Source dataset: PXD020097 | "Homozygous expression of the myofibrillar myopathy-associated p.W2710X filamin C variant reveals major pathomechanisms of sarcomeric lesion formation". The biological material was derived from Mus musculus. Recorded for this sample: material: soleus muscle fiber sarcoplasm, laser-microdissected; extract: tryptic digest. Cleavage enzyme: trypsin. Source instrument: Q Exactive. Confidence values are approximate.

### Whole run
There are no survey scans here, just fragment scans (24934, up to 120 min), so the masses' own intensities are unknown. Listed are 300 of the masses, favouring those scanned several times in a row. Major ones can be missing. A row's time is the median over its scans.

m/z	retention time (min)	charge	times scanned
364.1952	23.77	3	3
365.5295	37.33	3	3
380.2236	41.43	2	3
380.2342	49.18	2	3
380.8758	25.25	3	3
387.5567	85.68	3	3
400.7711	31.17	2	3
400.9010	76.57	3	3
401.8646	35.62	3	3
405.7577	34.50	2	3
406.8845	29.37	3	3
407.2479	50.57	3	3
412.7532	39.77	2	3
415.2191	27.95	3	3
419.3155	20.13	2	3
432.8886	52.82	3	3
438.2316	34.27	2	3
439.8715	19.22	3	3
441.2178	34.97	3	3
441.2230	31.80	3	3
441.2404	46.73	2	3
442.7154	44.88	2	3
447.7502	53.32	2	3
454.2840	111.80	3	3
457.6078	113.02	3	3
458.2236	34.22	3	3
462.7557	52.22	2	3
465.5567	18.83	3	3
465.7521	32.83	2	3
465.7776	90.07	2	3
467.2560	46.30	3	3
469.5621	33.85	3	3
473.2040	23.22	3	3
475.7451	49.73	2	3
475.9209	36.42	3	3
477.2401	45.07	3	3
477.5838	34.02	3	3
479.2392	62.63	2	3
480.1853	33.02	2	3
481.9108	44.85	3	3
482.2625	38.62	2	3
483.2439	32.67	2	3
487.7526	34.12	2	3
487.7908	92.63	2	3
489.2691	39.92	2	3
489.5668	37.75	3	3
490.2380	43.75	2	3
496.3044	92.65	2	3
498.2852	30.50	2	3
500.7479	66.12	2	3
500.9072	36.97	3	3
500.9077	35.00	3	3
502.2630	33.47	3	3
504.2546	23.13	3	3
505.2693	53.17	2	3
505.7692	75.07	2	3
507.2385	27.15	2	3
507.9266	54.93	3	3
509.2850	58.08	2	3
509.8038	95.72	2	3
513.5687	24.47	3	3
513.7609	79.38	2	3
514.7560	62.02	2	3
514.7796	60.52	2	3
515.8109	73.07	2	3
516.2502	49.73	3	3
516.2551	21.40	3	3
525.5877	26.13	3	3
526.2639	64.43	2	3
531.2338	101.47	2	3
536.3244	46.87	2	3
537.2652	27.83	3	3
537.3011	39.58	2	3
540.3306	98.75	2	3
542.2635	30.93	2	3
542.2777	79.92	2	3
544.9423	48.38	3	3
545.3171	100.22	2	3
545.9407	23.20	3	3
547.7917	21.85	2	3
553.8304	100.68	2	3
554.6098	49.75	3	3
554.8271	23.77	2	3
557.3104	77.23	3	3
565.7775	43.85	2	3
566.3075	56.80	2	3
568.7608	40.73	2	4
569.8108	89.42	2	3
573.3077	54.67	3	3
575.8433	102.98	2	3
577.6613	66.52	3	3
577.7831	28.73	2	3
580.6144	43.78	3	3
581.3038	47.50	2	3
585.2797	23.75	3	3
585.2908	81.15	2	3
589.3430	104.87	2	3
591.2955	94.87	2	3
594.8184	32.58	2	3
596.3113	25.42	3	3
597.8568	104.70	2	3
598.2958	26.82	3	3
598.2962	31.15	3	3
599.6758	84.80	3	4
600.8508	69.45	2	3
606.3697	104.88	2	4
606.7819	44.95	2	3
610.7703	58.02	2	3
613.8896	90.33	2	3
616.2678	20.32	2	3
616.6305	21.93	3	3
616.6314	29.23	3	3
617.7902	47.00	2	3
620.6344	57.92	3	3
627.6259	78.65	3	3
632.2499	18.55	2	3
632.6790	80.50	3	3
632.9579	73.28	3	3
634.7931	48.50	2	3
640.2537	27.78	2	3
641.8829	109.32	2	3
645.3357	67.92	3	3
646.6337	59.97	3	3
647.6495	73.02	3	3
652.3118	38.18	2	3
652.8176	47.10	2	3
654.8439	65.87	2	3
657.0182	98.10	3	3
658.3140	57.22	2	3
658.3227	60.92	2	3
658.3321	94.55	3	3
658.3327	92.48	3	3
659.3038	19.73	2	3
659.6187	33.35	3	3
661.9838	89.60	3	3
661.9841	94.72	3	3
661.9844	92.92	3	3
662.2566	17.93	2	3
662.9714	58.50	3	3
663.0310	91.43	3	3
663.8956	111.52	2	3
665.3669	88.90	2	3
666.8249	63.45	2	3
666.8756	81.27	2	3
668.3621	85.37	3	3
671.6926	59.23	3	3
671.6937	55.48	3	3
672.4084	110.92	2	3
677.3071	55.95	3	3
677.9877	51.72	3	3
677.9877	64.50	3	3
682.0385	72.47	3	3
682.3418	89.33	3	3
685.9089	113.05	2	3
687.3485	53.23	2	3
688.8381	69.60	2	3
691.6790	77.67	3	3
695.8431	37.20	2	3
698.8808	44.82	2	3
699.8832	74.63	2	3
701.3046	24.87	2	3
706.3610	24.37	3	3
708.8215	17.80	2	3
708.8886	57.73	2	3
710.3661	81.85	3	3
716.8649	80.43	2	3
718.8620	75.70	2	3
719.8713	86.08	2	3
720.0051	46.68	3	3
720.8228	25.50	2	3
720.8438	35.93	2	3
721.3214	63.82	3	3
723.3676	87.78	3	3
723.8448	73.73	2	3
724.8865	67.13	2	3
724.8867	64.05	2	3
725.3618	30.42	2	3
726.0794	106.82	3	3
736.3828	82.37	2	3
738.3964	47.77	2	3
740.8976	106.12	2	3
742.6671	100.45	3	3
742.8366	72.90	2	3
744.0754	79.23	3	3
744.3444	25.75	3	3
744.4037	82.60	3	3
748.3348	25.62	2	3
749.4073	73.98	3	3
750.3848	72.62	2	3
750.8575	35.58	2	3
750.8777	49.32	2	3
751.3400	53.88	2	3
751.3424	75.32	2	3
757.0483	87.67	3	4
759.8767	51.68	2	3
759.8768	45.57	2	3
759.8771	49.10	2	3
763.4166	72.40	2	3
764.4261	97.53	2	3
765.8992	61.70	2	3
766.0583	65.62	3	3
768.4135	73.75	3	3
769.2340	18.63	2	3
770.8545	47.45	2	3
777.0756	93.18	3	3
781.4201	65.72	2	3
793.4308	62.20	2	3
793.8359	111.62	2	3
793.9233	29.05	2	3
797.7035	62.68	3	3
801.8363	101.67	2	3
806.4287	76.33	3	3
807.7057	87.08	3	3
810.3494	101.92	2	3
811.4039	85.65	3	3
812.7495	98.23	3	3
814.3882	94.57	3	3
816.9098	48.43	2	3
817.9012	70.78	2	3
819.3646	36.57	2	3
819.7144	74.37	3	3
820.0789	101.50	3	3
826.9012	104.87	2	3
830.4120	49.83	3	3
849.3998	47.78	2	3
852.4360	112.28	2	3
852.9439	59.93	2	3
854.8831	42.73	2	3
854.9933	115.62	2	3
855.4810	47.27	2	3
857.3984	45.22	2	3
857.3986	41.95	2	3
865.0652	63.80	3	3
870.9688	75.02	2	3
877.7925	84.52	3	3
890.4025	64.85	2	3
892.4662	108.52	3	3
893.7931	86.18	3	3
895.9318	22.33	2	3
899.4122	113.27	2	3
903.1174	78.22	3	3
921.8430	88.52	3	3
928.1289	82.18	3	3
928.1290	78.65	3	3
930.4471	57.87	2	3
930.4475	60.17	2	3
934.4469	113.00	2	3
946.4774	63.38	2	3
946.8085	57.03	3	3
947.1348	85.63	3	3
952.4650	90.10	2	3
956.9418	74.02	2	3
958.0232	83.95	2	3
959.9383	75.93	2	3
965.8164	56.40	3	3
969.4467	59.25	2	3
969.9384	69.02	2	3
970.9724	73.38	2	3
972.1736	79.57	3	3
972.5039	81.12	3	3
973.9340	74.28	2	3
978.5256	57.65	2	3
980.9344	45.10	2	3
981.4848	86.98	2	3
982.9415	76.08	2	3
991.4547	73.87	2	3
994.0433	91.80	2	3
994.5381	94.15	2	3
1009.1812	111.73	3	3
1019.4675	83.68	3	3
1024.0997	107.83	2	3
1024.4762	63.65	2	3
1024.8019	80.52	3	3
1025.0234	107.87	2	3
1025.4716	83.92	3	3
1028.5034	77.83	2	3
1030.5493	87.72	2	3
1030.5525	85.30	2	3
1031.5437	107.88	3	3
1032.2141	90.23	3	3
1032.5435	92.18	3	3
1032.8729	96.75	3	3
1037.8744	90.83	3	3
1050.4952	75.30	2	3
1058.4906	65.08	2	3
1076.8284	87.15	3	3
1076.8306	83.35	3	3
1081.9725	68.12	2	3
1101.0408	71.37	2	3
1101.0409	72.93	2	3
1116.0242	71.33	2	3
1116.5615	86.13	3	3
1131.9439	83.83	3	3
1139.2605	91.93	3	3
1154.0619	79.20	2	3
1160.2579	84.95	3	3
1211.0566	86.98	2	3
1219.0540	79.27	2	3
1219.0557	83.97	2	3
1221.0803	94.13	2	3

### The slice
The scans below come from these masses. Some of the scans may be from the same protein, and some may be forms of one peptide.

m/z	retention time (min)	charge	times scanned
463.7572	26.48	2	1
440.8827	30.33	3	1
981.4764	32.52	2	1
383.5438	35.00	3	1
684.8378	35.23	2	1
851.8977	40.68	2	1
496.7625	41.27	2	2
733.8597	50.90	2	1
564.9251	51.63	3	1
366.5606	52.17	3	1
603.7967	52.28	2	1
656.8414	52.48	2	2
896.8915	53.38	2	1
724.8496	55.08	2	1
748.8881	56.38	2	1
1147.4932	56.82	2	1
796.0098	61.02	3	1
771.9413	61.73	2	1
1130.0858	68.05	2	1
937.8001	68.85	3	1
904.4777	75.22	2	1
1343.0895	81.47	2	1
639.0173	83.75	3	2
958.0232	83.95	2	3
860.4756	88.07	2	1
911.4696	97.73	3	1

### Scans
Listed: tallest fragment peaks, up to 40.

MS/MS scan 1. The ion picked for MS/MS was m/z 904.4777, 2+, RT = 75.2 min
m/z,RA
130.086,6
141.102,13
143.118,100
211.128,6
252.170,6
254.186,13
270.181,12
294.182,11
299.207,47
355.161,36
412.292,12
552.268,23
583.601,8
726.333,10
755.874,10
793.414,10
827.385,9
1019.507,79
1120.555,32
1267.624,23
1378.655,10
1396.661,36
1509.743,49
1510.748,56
Fragment assignments: none
Candidates: no reliable match

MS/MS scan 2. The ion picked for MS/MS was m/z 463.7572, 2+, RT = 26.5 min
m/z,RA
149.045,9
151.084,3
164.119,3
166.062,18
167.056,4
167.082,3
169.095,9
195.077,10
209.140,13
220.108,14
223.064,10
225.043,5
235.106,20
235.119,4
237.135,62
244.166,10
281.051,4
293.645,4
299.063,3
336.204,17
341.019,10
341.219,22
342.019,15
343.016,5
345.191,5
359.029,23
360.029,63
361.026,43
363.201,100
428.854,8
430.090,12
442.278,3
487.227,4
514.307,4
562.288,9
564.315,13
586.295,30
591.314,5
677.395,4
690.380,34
Fragment assignments: 244.17 is y_2, 341.22 is y_3, 591.31 is y_5, 690.38 is y_6, 237.14 is b_2, 336.20 is b_3, 586.30 is b_5, 209.14 is a_2, 487.23 is internal HVID(+21.98)
Candidates:
  VHVIDPPK and a sodium ion in place of a proton (+21.982 Da), position not fixed by the fragments 0.90
Protein: Myosin-binding protein C, slow-type (Mybpc1, Q6P6L5)

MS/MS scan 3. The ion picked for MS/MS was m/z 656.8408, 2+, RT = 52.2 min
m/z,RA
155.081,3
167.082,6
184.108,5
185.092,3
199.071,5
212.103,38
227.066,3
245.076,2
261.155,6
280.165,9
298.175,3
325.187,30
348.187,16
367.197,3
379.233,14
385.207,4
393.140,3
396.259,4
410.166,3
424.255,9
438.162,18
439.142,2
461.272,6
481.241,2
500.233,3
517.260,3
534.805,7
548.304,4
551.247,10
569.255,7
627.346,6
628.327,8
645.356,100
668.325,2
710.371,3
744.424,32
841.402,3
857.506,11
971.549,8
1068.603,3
Fragment assignments: 261.16 is y_2, 348.19 is y_3, 461.27 is y_4, 548.30 is y_5, 645.36 is y_6, 744.42 is y_7, 857.51 is y_8, 971.55 is y_9, 1068.60 is y_10, 534.81 is y_10++, 245.08 is b_2, 569.26 is b_5, 668.33 is b_6, 627.35 is y_6-H2O, 628.33 is y_6-NH3, 227.07 is b_2-H2O, 438.16 is b_4-H2O, 439.14 is b_4-NH3, 551.25 is b_5-H2O, 167.08 is internal PS-H2O, 184.11 is internal PN-CO, 185.09 is internal PS, 212.10 is internal PN, 280.17 is internal PSI-H2O, 298.18 is internal PSI, 325.19 is internal PNL, 385.21 is internal PSIS, 424.26 is internal PNLV
Candidates:
  EDPNLVPSISNK 0.99
Protein: Cytochrome c oxidase subunit 5B, mitochondrial (Cox5b, P19536)

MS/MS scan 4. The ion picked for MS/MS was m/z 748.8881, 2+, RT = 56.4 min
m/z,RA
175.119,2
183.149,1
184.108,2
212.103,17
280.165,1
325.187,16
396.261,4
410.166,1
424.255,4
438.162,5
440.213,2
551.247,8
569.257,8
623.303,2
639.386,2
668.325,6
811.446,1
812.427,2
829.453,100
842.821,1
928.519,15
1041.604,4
Fragment assignments: 175.12 is y_1, 829.45 is y_7, 928.52 is y_8, 1041.60 is y_9, 569.26 is b_5, 668.33 is b_6, 811.45 is y_7-H2O, 812.43 is y_7-NH3, 438.16 is b_4-H2O, 551.25 is b_5-H2O, 184.11 is internal PN-CO, 212.10 is internal PN, 325.19 is internal PNL, 424.26 is internal PNLV, 440.21 is internal DPNL
Candidates:
  EDPNLVPSISNK(+27.99)R 0.40
  something unlisted 0.60
Protein: Cytochrome c oxidase subunit 5B, mitochondrial (Cox5b, P19536), if the peptide is right

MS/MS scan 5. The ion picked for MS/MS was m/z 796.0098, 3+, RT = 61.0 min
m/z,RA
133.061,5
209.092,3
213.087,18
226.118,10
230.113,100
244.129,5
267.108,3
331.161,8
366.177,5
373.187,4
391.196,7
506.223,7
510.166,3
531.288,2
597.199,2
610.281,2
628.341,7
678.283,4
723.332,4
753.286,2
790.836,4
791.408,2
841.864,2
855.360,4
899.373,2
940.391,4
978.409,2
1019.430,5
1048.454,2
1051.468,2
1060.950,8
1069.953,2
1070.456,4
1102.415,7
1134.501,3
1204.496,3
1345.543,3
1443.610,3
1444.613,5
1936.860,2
Fragment assignments: 133.06 is y_1, 230.11 is y_2, 331.16 is y_3, 244.13 is b_2, 391.20 is b_3, 506.22 is b_4, 753.29 is b_6, 1102.42 is b_9, 1443.61 is b_12, 790.84 is b_13++, 855.36 is b_14++, 213.09 is y_2-NH3, 226.12 is b_2-H2O, 373.19 is b_3-H2O, 940.39 is b_16-H2O++, 1019.43 is b_18-H2O++, 1069.95 is b_19-H2O++, 267.11 is internal HE, 366.18 is internal EVH, 510.17 is internal FDSC(+57.02), 1070.46 is b_19-H2O++ 13C, 1444.61 is b_12 13C
Candidates:
  DKFDSC(+57.02)SFDLEVHESTGTTPN 0.99
Protein: Myosin-binding protein C, slow-type (Mybpc1, Q6P6L5)

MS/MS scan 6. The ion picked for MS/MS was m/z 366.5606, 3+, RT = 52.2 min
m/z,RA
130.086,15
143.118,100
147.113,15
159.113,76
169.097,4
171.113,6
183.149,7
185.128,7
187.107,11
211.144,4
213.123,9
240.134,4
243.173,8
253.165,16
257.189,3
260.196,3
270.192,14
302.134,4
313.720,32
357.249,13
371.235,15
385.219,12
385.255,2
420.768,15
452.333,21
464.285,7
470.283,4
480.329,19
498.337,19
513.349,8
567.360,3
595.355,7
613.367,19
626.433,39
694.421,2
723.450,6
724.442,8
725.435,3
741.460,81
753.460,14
Fragment assignments: 147.11 is y_1, 260.20 is y_2, 357.25 is y_3, 513.35 is y_4, 626.43 is y_5, 313.72 is y_5++, 741.46 is y_6, 371.24 is y_6++, 420.77 is y_7++, 464.29 is y_8++, 171.11 is b_1, 130.09 is y_1-NH3, 243.17 is y_2-NH3, 723.45 is y_6-H2O, 240.13 is b_2-H2O, 143.12 is a_1, 159.11 is internal SV-CO, 169.10 is internal SV-H2O, 183.15 is internal PL-CO, 187.11 is internal SV, 211.14 is internal PL, 270.19 is internal LR, 302.13 is internal SVD, 385.22 is internal DLR, 480.33 is internal LRPL
Candidates:
  (+57.02)-LSVDLRPLK 0.90
Protein: Myosin-binding protein C, slow-type (Mybpc1, Q6P6L5)

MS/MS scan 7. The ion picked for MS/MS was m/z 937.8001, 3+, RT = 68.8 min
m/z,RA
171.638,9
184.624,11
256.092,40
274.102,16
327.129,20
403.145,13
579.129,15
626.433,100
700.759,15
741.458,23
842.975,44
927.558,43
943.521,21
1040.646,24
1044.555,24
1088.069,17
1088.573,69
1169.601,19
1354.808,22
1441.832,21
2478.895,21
Fragment assignments: 626.43 is y_5, 741.46 is y_6, 927.56 is y_8, 1040.65 is y_9, 1354.81 is y_12, 1441.83 is y_13, 943.52 is y_18++, 1044.56 is y_20++, 1088.07 is y_21++, 1169.60 is y_22++, 274.10 is b_3, 256.09 is b_3-H2O, 327.13 is b_4-H2O, 403.15 is internal DSAE
Candidates:
  ADSAEYSAMTTGGQSSAK(+27.99)LSVDLRPLK 0.40
  something unlisted 0.60
Protein: Myosin-binding protein C, slow-type (Mybpc1, Q6P6L5), if the peptide is right

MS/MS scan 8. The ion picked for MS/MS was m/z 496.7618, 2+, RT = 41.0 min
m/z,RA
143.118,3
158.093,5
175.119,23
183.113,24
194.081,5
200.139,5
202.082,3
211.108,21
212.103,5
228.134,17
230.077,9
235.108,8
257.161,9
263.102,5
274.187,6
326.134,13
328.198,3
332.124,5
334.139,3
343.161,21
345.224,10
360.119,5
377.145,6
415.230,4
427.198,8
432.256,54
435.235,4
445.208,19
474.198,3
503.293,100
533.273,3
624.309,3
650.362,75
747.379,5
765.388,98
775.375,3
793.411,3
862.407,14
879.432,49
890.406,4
Fragment assignments: 175.12 is y_1, 274.19 is y_2, 345.22 is y_3, 432.26 is y_4, 503.29 is y_5, 650.36 is y_6, 765.39 is y_7, 879.43 is y_8, 228.13 is b_2, 343.16 is b_3, 158.09 is y_1-NH3, 257.16 is y_2-NH3, 328.20 is y_3-NH3, 415.23 is y_4-NH3, 747.38 is y_7-H2O, 862.41 is y_8-NH3, 211.11 is b_2-NH3, 326.13 is b_3-NH3, 200.14 is a_2, 202.08 is internal ND-CO, 230.08 is internal ND, 235.11 is internal DF-CO, 263.10 is internal DF, 334.14 is internal DFA, 377.15 is internal NDF
Candidates:
  LNDFASAVR 0.99
Protein: Cytochrome c oxidase subunit 5A, mitochondrial (Cox5a, P12787)

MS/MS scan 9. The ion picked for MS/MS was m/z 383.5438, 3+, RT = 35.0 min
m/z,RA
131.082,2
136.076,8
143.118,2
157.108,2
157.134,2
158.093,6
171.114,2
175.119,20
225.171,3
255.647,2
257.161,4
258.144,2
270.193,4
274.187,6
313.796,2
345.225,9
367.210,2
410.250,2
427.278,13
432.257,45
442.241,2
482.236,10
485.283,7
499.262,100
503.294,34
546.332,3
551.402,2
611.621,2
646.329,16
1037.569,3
Compared with scan 8, this peptide measures about 156.10 Da heavier. Shared peaks include that scan's y_1, y_2, y_3, y_4 and y_5. Shifted by that mass: scan 8's b_3 to 499.26 (b_4 here).
Fragment assignments: 175.12 is y_1, 274.19 is y_2, 345.23 is y_3, 432.26 is y_4, 503.29 is y_5, 270.19 is b_2, 499.26 is b_4, 646.33 is b_5, 157.11 is y_1-H2O, 158.09 is y_1-NH3, 257.16 is y_2-NH3, 485.28 is y_5-H2O, 367.21 is b_3-NH3, 482.24 is b_4-NH3, 143.12 is internal AV-CO, 171.11 is internal AV, 258.14 is internal SAV
Candidates:
  RLNDFASAVR 0.99
Protein: Cytochrome c oxidase subunit 5A, mitochondrial (Cox5a, P12787)

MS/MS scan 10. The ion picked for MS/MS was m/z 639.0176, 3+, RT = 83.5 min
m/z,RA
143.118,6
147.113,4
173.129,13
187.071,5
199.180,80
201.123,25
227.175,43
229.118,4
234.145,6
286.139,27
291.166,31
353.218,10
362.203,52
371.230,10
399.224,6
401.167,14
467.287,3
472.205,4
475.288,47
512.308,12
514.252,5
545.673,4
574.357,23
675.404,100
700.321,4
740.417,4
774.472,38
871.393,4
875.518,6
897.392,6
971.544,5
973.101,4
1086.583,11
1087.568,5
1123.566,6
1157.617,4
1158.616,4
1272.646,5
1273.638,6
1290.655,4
Fragment assignments: 147.11 is y_1, 234.15 is y_2, 291.17 is y_3, 362.20 is y_4, 475.29 is y_5, 574.36 is y_6, 675.40 is y_7, 774.47 is y_8, 875.52 is y_9, 1290.66 is y_13, 227.18 is b_2, 512.31 is b_5, 740.42 is b_7, 971.54 is y_10-H2O, 1086.58 is y_11-H2O, 1087.57 is y_11-NH3, 1157.62 is y_12-H2O, 1272.65 is y_13-H2O, 1273.64 is y_13-NH3, 1123.57 is b_11-H2O, 199.18 is a_2, 173.13 is internal TV-CO, 187.07 is internal DA, 201.12 is internal TV, 229.12 is internal LD, 286.14 is internal LDG, 399.22 is internal ILDG, 401.17 is internal DGLD, 1158.62 is y_12-H2O 13C
Candidates:
  IILDGLDADNTVTVIAGSK 0.99
Protein: Myosin-binding protein C, slow-type (Mybpc1, Q6P6L5)

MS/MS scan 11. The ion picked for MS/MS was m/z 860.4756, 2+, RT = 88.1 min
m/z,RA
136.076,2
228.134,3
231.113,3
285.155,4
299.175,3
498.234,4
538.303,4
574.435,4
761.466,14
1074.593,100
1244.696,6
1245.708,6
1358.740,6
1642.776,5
Fragment assignments: 761.47 is y_6, 1074.59 is y_9, 1244.70 is y_11, 1358.74 is y_12, 231.11 is b_2-H2O, 228.13 is internal IN, 285.16 is internal ING, 1245.71 is y_11 13C
Candidates:
  FTINGLPTDAK(+27.99)IFVR 0.35
  something unlisted 0.65
Protein: Myosin-binding protein C, slow-type (Mybpc1, Q6P6L5), if the peptide is right

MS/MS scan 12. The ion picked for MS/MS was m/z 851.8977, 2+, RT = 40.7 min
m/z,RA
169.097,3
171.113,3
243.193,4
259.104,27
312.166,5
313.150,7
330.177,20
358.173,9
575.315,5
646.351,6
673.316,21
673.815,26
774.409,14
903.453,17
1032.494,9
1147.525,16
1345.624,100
Fragment assignments: 575.32 is y_5, 646.35 is y_6, 774.41 is y_7, 903.45 is y_8, 1032.49 is y_9, 1147.53 is y_10, 1345.62 is y_12, 673.32 is y_12++, 259.10 is b_4, 358.17 is b_5, 330.18 is a_5, 171.11 is internal GL, 673.82 is y_12++ 13C
Candidates:
  SGGGVPTDEEQATGLER 0.99
Protein: Cytochrome c oxidase subunit 5B, mitochondrial (Cox5b, P19536)

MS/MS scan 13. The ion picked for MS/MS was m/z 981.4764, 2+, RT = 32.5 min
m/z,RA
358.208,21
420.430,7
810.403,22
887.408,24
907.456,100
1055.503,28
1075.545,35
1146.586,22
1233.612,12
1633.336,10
Fragment assignments: 358.21 is y_3, 810.40 is y_7, 907.46 is y_8, 1075.55 is y_10, 1146.59 is y_11, 1233.61 is y_12, 887.41 is b_8, 1055.50 is b_10
Candidates:
  KEENEVSAPAPPPEEPNK 0.90
Protein: Myosin-binding protein C, slow-type (Mybpc1, Q6P6L5)

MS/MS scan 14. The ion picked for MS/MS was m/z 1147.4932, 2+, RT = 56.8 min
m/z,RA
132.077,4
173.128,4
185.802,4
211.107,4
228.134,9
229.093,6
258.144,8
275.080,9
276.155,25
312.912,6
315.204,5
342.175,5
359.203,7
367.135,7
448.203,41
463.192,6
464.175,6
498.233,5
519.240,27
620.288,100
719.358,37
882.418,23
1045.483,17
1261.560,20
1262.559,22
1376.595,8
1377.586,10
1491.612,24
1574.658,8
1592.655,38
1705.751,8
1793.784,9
Fragment assignments: 276.16 is y_2, 448.20 is y_4, 519.24 is y_5, 620.29 is y_6, 719.36 is y_7, 882.42 is y_8, 1045.48 is y_9, 1261.56 is y_11, 1376.60 is y_12, 1491.61 is y_13, 1592.66 is y_14, 1705.75 is y_15, 228.13 is b_2, 342.18 is b_3, 258.14 is y_2-H2O, 1574.66 is y_14-H2O, 211.11 is b_2-NH3, 229.09 is internal NN, 275.08 is internal NC(+57.02), 1262.56 is y_11 13C, 1377.59 is y_12 13C
Candidates:
  INNC(+57.02)SLTDDSEYYVTAGDEK 0.99
Protein: Myosin-binding protein C, slow-type (Mybpc1, Q6P6L5)

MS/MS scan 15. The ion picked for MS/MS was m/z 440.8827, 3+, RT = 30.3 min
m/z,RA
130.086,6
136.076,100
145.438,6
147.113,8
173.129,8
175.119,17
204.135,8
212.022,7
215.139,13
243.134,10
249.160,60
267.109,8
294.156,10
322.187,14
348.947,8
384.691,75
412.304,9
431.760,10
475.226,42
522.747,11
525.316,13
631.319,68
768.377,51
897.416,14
Fragment assignments: 175.12 is y_1, 475.23 is y_4, 631.32 is y_5, 768.38 is y_6, 384.69 is y_6++, 897.42 is y_7, 522.75 is y_8++, 249.16 is a_2, 267.11 is internal EH, 294.16 is internal HK(+27.99), 136.08 is imm Y
Candidates:
  YIFEHK(+27.99)GNER 0.90
Protein: Myosin-binding protein C, slow-type (Mybpc1, Q6P6L5)

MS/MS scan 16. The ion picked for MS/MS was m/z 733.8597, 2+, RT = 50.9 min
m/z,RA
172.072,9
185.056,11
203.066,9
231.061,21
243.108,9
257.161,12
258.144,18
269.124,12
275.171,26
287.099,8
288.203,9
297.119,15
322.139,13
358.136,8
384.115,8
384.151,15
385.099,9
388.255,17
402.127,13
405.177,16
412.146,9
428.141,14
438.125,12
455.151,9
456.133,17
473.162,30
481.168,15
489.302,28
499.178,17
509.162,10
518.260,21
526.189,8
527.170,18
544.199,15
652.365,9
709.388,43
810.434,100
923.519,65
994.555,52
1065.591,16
Fragment assignments: 275.17 is y_2, 388.26 is y_3, 489.30 is y_4, 652.37 is y_5, 709.39 is y_6, 810.43 is y_7, 923.52 is y_8, 994.56 is y_9, 1065.59 is y_10, 231.06 is b_2, 402.13 is b_4, 473.16 is b_5, 544.20 is b_6, 257.16 is y_2-H2O, 258.14 is y_2-NH3, 384.12 is b_4-H2O, 385.10 is b_4-NH3, 455.15 is b_5-H2O, 456.13 is b_5-NH3, 526.19 is b_6-H2O, 527.17 is b_6-NH3, 203.07 is a_2, 172.07 is internal GN, 243.11 is internal GNA, 287.10 is internal DGN, 322.14 is internal TGY, 358.14 is internal DGNA
Candidates:
  DDGNAAITGYTIQK 0.99
Protein: Myosin-binding protein C, slow-type (Mybpc1, Q6P6L5)

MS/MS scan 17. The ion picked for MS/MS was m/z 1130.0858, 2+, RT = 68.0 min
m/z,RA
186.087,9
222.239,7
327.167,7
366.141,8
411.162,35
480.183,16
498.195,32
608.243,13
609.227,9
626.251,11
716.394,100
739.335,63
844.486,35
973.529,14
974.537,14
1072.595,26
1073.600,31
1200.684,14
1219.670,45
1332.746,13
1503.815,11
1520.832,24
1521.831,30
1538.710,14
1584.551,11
Fragment assignments: 716.39 is y_7, 844.49 is y_8, 973.53 is y_9, 1072.60 is y_10, 1219.67 is y_11, 1332.75 is y_12, 1520.83 is y_14, 411.16 is b_4, 498.20 is b_5, 626.25 is b_6, 739.34 is b_7, 1503.82 is y_14-NH3, 480.18 is b_5-H2O, 608.24 is b_6-H2O, 609.23 is b_6-NH3, 186.09 is internal NA, 327.17 is internal PQT, 974.54 is y_9 13C, 1073.60 is y_10 13C, 1521.83 is y_14 13C
Candidates:
  (-17.03)-QNANSQLSTLFVEKPQTGSVK 0.99
Protein: Myosin-binding protein C, slow-type (Mybpc1, Q6P6L5)

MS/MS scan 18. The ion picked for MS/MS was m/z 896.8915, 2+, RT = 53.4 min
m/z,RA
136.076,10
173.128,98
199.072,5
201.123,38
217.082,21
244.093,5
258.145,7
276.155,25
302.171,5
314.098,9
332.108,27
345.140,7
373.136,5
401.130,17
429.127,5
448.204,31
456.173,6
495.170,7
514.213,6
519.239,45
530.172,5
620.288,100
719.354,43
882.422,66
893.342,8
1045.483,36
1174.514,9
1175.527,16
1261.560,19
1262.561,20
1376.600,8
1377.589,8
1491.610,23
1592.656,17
Against scan 14, the neutral mass is about 501.20 Da lighter. The peaks in common include scan 14's y_5, y_6, y_7, y_8, y_9, y_11, y_13 and y_14.
Fragment assignments: 276.16 is y_2, 448.20 is y_4, 519.24 is y_5, 620.29 is y_6, 719.35 is y_7, 882.42 is y_8, 1045.48 is y_9, 1174.51 is y_10, 1261.56 is y_11, 1491.61 is y_13, 1592.66 is y_14, 201.12 is b_2, 302.17 is b_3, 258.15 is y_2-H2O, 514.21 is b_5-H2O, 173.13 is a_2, 199.07 is internal TD-H2O, 217.08 is internal TD, 244.09 is internal AGD, 314.10 is internal TDD-H2O, 332.11 is internal TDD, 345.14 is internal TAGD, 373.14 is internal AGDE, 456.17 is internal EYY, 495.17 is internal DSEY, 136.08 is imm Y, 1262.56 is y_11 13C
Candidates:
  SLTDDSEYYVTAGDEK 0.99
Protein: Myosin-binding protein C, slow-type (Mybpc1, Q6P6L5)

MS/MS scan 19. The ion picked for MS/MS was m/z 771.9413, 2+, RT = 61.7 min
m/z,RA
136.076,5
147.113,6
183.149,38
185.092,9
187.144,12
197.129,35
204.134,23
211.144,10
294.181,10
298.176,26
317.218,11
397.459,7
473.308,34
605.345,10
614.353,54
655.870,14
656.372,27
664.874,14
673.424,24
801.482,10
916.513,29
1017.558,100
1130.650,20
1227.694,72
Fragment assignments: 147.11 is y_1, 204.13 is y_2, 317.22 is y_3, 473.31 is y_4, 673.42 is y_6, 801.48 is y_7, 916.51 is y_8, 1017.56 is y_9, 1130.65 is y_10, 1227.69 is y_11, 614.35 is y_11++, 664.87 is y_12++, 605.35 is y_11-H2O++, 655.87 is y_12-H2O++, 197.13 is b_2-H2O, 298.18 is b_3-H2O, 187.14 is a_2, 183.15 is internal PL-CO, 211.14 is internal PL
Candidates:
  ITTPLTDQTVK(+27.99)LGK 0.90
Protein: Myosin-binding protein C, slow-type (Mybpc1, Q6P6L5)

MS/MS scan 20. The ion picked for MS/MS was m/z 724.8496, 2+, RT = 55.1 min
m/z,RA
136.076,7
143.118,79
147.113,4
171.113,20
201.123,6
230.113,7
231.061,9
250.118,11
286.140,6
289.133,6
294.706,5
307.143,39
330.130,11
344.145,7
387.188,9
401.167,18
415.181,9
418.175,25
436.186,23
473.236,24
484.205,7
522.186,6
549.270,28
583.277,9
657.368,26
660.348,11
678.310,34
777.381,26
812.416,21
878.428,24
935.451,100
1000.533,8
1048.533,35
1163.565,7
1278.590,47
Fragment assignments: 147.11 is y_1, 307.14 is y_2, 436.19 is y_3, 549.27 is y_4, 678.31 is y_5, 777.38 is y_6, 878.43 is y_7, 935.45 is y_8, 1048.53 is y_9, 1163.57 is y_10, 1278.59 is y_11, 171.11 is b_2, 286.14 is b_3, 401.17 is b_4, 289.13 is y_2-H2O, 418.18 is y_3-H2O, 143.12 is a_2, 201.12 is internal TV, 231.06 is internal N(+0.98)D, 330.13 is internal VN(+0.98)D, 344.15 is internal N(+0.98)DL, 387.19 is internal DLGT
Candidates:
  AVN(+0.98)DLGTVEIEC(+57.02)K 0.99
Protein: Myosin-binding protein C, slow-type (Mybpc1, Q6P6L5)

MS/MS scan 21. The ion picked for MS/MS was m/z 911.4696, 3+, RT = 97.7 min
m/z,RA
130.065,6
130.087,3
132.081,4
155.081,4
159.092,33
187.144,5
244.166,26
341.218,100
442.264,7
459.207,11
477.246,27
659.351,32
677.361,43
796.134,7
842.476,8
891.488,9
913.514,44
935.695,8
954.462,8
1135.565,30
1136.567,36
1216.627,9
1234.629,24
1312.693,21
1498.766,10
Fragment assignments: 244.17 is y_2, 341.22 is y_3, 442.26 is y_4, 842.48 is y_7, 913.51 is y_8, 1312.69 is y_12, 1498.77 is y_13, 155.08 is b_2, 477.25 is b_5, 677.36 is b_7, 891.49 is b_9, 1135.57 is b_11, 1234.63 is b_12, 130.09 is y_1-NH3, 659.35 is b_7-H2O, 1216.63 is b_12-H2O, 459.21 is internal TIED, 159.09 is imm W, 1136.57 is b_11 13C
Candidates:
  PGPPQTVTIEDVWGENVALTWTPPK 0.99
Protein: Myosin-binding protein C, slow-type (Mybpc1, Q6P6L5)

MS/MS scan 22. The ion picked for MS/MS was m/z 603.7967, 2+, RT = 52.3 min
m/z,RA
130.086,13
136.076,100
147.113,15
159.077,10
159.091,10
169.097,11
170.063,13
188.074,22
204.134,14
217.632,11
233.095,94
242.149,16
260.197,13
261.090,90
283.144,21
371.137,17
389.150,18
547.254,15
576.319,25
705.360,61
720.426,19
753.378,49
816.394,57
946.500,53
Fragment assignments: 147.11 is y_1, 260.20 is y_2, 576.32 is y_4, 705.36 is y_5, 946.50 is y_7, 261.09 is b_2, 130.09 is y_1-NH3, 816.39 is y_6-NH3, 233.10 is a_2, 242.15 is internal LQ
Candidates:
  MELQEM(+57.02)QLK 0.70
  something unlisted 0.30
Protein: Tropomyosin beta chain (Tpm2, P58774), if the peptide is right

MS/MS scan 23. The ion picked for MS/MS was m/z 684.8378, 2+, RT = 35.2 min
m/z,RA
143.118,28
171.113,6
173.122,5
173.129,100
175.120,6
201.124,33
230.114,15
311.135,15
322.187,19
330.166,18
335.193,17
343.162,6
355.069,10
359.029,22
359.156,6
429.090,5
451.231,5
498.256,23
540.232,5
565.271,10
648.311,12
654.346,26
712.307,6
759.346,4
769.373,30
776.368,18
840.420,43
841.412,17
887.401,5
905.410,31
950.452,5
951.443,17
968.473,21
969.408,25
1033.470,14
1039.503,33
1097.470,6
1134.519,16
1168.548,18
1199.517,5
Fragment assignments: 335.19 is y_3, 498.26 is y_4, 654.35 is y_5, 769.37 is y_6, 968.47 is y_8, 1039.50 is y_9, 1168.55 is y_10, 201.12 is b_2, 330.17 is b_3, 950.45 is y_8-H2O, 951.44 is y_8-NH3, 173.13 is a_2, 343.16 is internal ADK(+27.99)
Candidates:
  SLEAQADK(+27.99)YSTK 0.90
Protein: Tropomyosin beta chain (Tpm2, P58774)

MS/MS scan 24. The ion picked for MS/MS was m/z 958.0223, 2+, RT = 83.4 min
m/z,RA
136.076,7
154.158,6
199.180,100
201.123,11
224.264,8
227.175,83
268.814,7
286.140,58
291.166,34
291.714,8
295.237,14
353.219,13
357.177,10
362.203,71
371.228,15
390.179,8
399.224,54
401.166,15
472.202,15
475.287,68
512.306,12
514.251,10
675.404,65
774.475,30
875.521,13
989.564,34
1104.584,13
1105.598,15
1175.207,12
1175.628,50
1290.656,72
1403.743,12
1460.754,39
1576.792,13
The same neutral mass as scan 10, at another charge and at about the same time. Recurring here: that scan's b_5, y_3, y_4, y_5, y_7, y_8, y_9 and y_13.
Fragment assignments: 291.17 is y_3, 362.20 is y_4, 475.29 is y_5, 675.40 is y_7, 774.48 is y_8, 875.52 is y_9, 989.56 is y_10, 1104.58 is y_11, 1175.63 is y_12, 1290.66 is y_13, 1403.74 is y_14, 1460.75 is y_15, 227.18 is b_2, 512.31 is b_5, 199.18 is a_2, 201.12 is internal TV, 286.14 is internal LDG, 357.18 is internal GLDA, 399.22 is internal ILDG, 401.17 is internal DGLD
Candidates:
  IILDGLDADNTVTVIAGSK 0.99
Protein: Myosin-binding protein C, slow-type (Mybpc1, Q6P6L5)

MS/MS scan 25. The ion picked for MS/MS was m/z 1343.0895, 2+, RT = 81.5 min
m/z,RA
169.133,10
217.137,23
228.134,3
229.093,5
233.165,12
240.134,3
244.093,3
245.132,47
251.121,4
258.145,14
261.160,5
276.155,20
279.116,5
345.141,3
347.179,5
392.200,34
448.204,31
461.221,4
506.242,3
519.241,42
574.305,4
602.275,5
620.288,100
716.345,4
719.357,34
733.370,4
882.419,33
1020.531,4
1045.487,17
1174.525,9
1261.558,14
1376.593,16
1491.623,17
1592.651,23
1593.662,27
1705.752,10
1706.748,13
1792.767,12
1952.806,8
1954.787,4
Relative to scan 14, this peptide measures about 391.19 Da heavier. Recurring here: scan 14's y_7, y_8, y_9, y_11, y_12, y_13, y_14 and y_15. Moved by the same mass: that scan's b_3 to 733.37 (b_6 here).
Fragment assignments: 276.16 is y_2, 448.20 is y_4, 519.24 is y_5, 620.29 is y_6, 719.36 is y_7, 882.42 is y_8, 1045.49 is y_9, 1174.53 is y_10, 1261.56 is y_11, 1376.59 is y_12, 1491.62 is y_13, 1592.65 is y_14, 1705.75 is y_15, 1792.77 is y_16, 1952.81 is y_17, 245.13 is b_2, 392.20 is b_3, 733.37 is b_6, 258.15 is y_2-H2O, 602.28 is y_6-H2O, 716.35 is b_6-NH3, 217.14 is a_2, 228.13 is internal IN, 229.09 is internal NN, 233.17 is internal FI-CO, 244.09 is internal AGD, 251.12 is internal MF-CO, 261.16 is internal FI, 279.12 is internal MF, 345.14 is internal TAGD, 506.24 is internal MFIN, 1593.66 is y_14 13C, 1706.75 is y_15 13C
Candidates:
  IMFINNC(+57.02)SLTDDSEYYVTAGDEK 0.99
Protein: Myosin-binding protein C, slow-type (Mybpc1, Q6P6L5)

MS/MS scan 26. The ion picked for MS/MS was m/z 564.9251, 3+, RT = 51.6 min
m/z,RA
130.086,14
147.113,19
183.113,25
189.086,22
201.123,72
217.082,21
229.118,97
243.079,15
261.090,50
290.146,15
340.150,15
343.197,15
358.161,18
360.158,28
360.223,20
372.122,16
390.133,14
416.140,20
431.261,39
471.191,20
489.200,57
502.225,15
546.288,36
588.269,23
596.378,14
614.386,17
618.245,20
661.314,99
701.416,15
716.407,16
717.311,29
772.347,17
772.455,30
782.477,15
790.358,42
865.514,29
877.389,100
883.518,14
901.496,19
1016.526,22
Fragment assignments: 147.11 is y_1, 360.22 is y_3, 431.26 is y_4, 546.29 is y_5, 661.31 is y_6, 790.36 is y_7, 877.39 is y_8, 229.12 is b_2, 360.16 is b_3, 489.20 is b_4, 588.27 is b_5, 717.31 is b_6, 130.09 is y_1-NH3, 343.20 is y_3-NH3, 772.35 is y_7-H2O, 471.19 is b_4-H2O, 201.12 is a_2, 189.09 is internal SE-CO, 217.08 is internal SE, 243.08 is internal EM-H2O, 261.09 is internal EM, 340.15 is internal EVE-H2O, 358.16 is internal EVE, 372.12 is internal EME-H2O, 390.13 is internal EME, 416.14 is internal DDAN
Candidates:
  VEMEVEVSEDDANVK 0.99
Protein: Myosin-binding protein C, slow-type (Mybpc1, Q6P6L5)

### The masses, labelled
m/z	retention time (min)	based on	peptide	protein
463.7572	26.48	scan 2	VHVIDPPK, carrying a sodium ion in place of a proton (+21.982 Da) at an undetermined site	Mybpc1
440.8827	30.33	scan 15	YIFEHK(+27.99)GNER	Mybpc1
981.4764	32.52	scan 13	KEENEVSAPAPPPEEPNK	Mybpc1
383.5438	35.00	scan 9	RLNDFASAVR	Cox5a
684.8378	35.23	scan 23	SLEAQADK(+27.99)YSTK	Tpm2
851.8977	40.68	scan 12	SGGGVPTDEEQATGLER	Cox5b
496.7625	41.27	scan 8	LNDFASAVR	Cox5a
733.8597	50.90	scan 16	DDGNAAITGYTIQK	Mybpc1
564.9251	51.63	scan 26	VEMEVEVSEDDANVK	Mybpc1
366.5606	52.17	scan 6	(+57.02)-LSVDLRPLK	Mybpc1
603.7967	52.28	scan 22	MELQEM(+57.02)QLK (uncertain)	Tpm2, if the peptide is right
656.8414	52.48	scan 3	EDPNLVPSISNK	Cox5b
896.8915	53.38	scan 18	SLTDDSEYYVTAGDEK	Mybpc1
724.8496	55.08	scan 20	AVN(+0.98)DLGTVEIEC(+57.02)K	Mybpc1
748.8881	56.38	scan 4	EDPNLVPSISNK(+27.99)R (only a guess)	Cox5b, if the peptide is right
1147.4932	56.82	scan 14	INNC(+57.02)SLTDDSEYYVTAGDEK	Mybpc1
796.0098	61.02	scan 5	DKFDSC(+57.02)SFDLEVHESTGTTPN	Mybpc1
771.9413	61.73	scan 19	ITTPLTDQTVK(+27.99)LGK	Mybpc1
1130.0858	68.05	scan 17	(-17.03)-QNANSQLSTLFVEKPQTGSVK	Mybpc1
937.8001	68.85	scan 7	ADSAEYSAMTTGGQSSAK(+27.99)LSVDLRPLK (only a guess)	Mybpc1, if the peptide is right
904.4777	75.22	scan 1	unassigned	-
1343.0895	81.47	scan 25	IMFINNC(+57.02)SLTDDSEYYVTAGDEK	Mybpc1
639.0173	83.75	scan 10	IILDGLDADNTVTVIAGSK	Mybpc1
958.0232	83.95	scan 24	IILDGLDADNTVTVIAGSK	Mybpc1
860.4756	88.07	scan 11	FTINGLPTDAK(+27.99)IFVR (only a guess)	Mybpc1, if the peptide is right
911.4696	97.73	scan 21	PGPPQTVTIEDVWGENVALTWTPPK	Mybpc1

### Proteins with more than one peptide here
- Scans 2, 5, 6, 10, 13, 14, 15, 16, 17, 18, 19, 20, 21, 24, 25 and 26: 15 peptides of Myosin-binding protein C, slow-type (Mybpc1, Q6P6L5). These scans cover residues 7-24, 51-71, 149-169, 299-331, 360-374, 427-449, 517-543, 915-953 and 1104-1116 of its 1124 residues. Scans 7 and 11 may belong here too.
- Scans 3 and 12: 2 peptides of Cytochrome c oxidase subunit 5B, mitochondrial (Cox5b, P19536). These scans cover residues 32-48 and 74-85 of its 128 residues. Scan 4 may belong here too.
- Scans 8 and 9: 2 peptides of Cytochrome c oxidase subunit 5A, mitochondrial (Cox5a, P12787). These scans cover residues 94-103 of its 146 residues.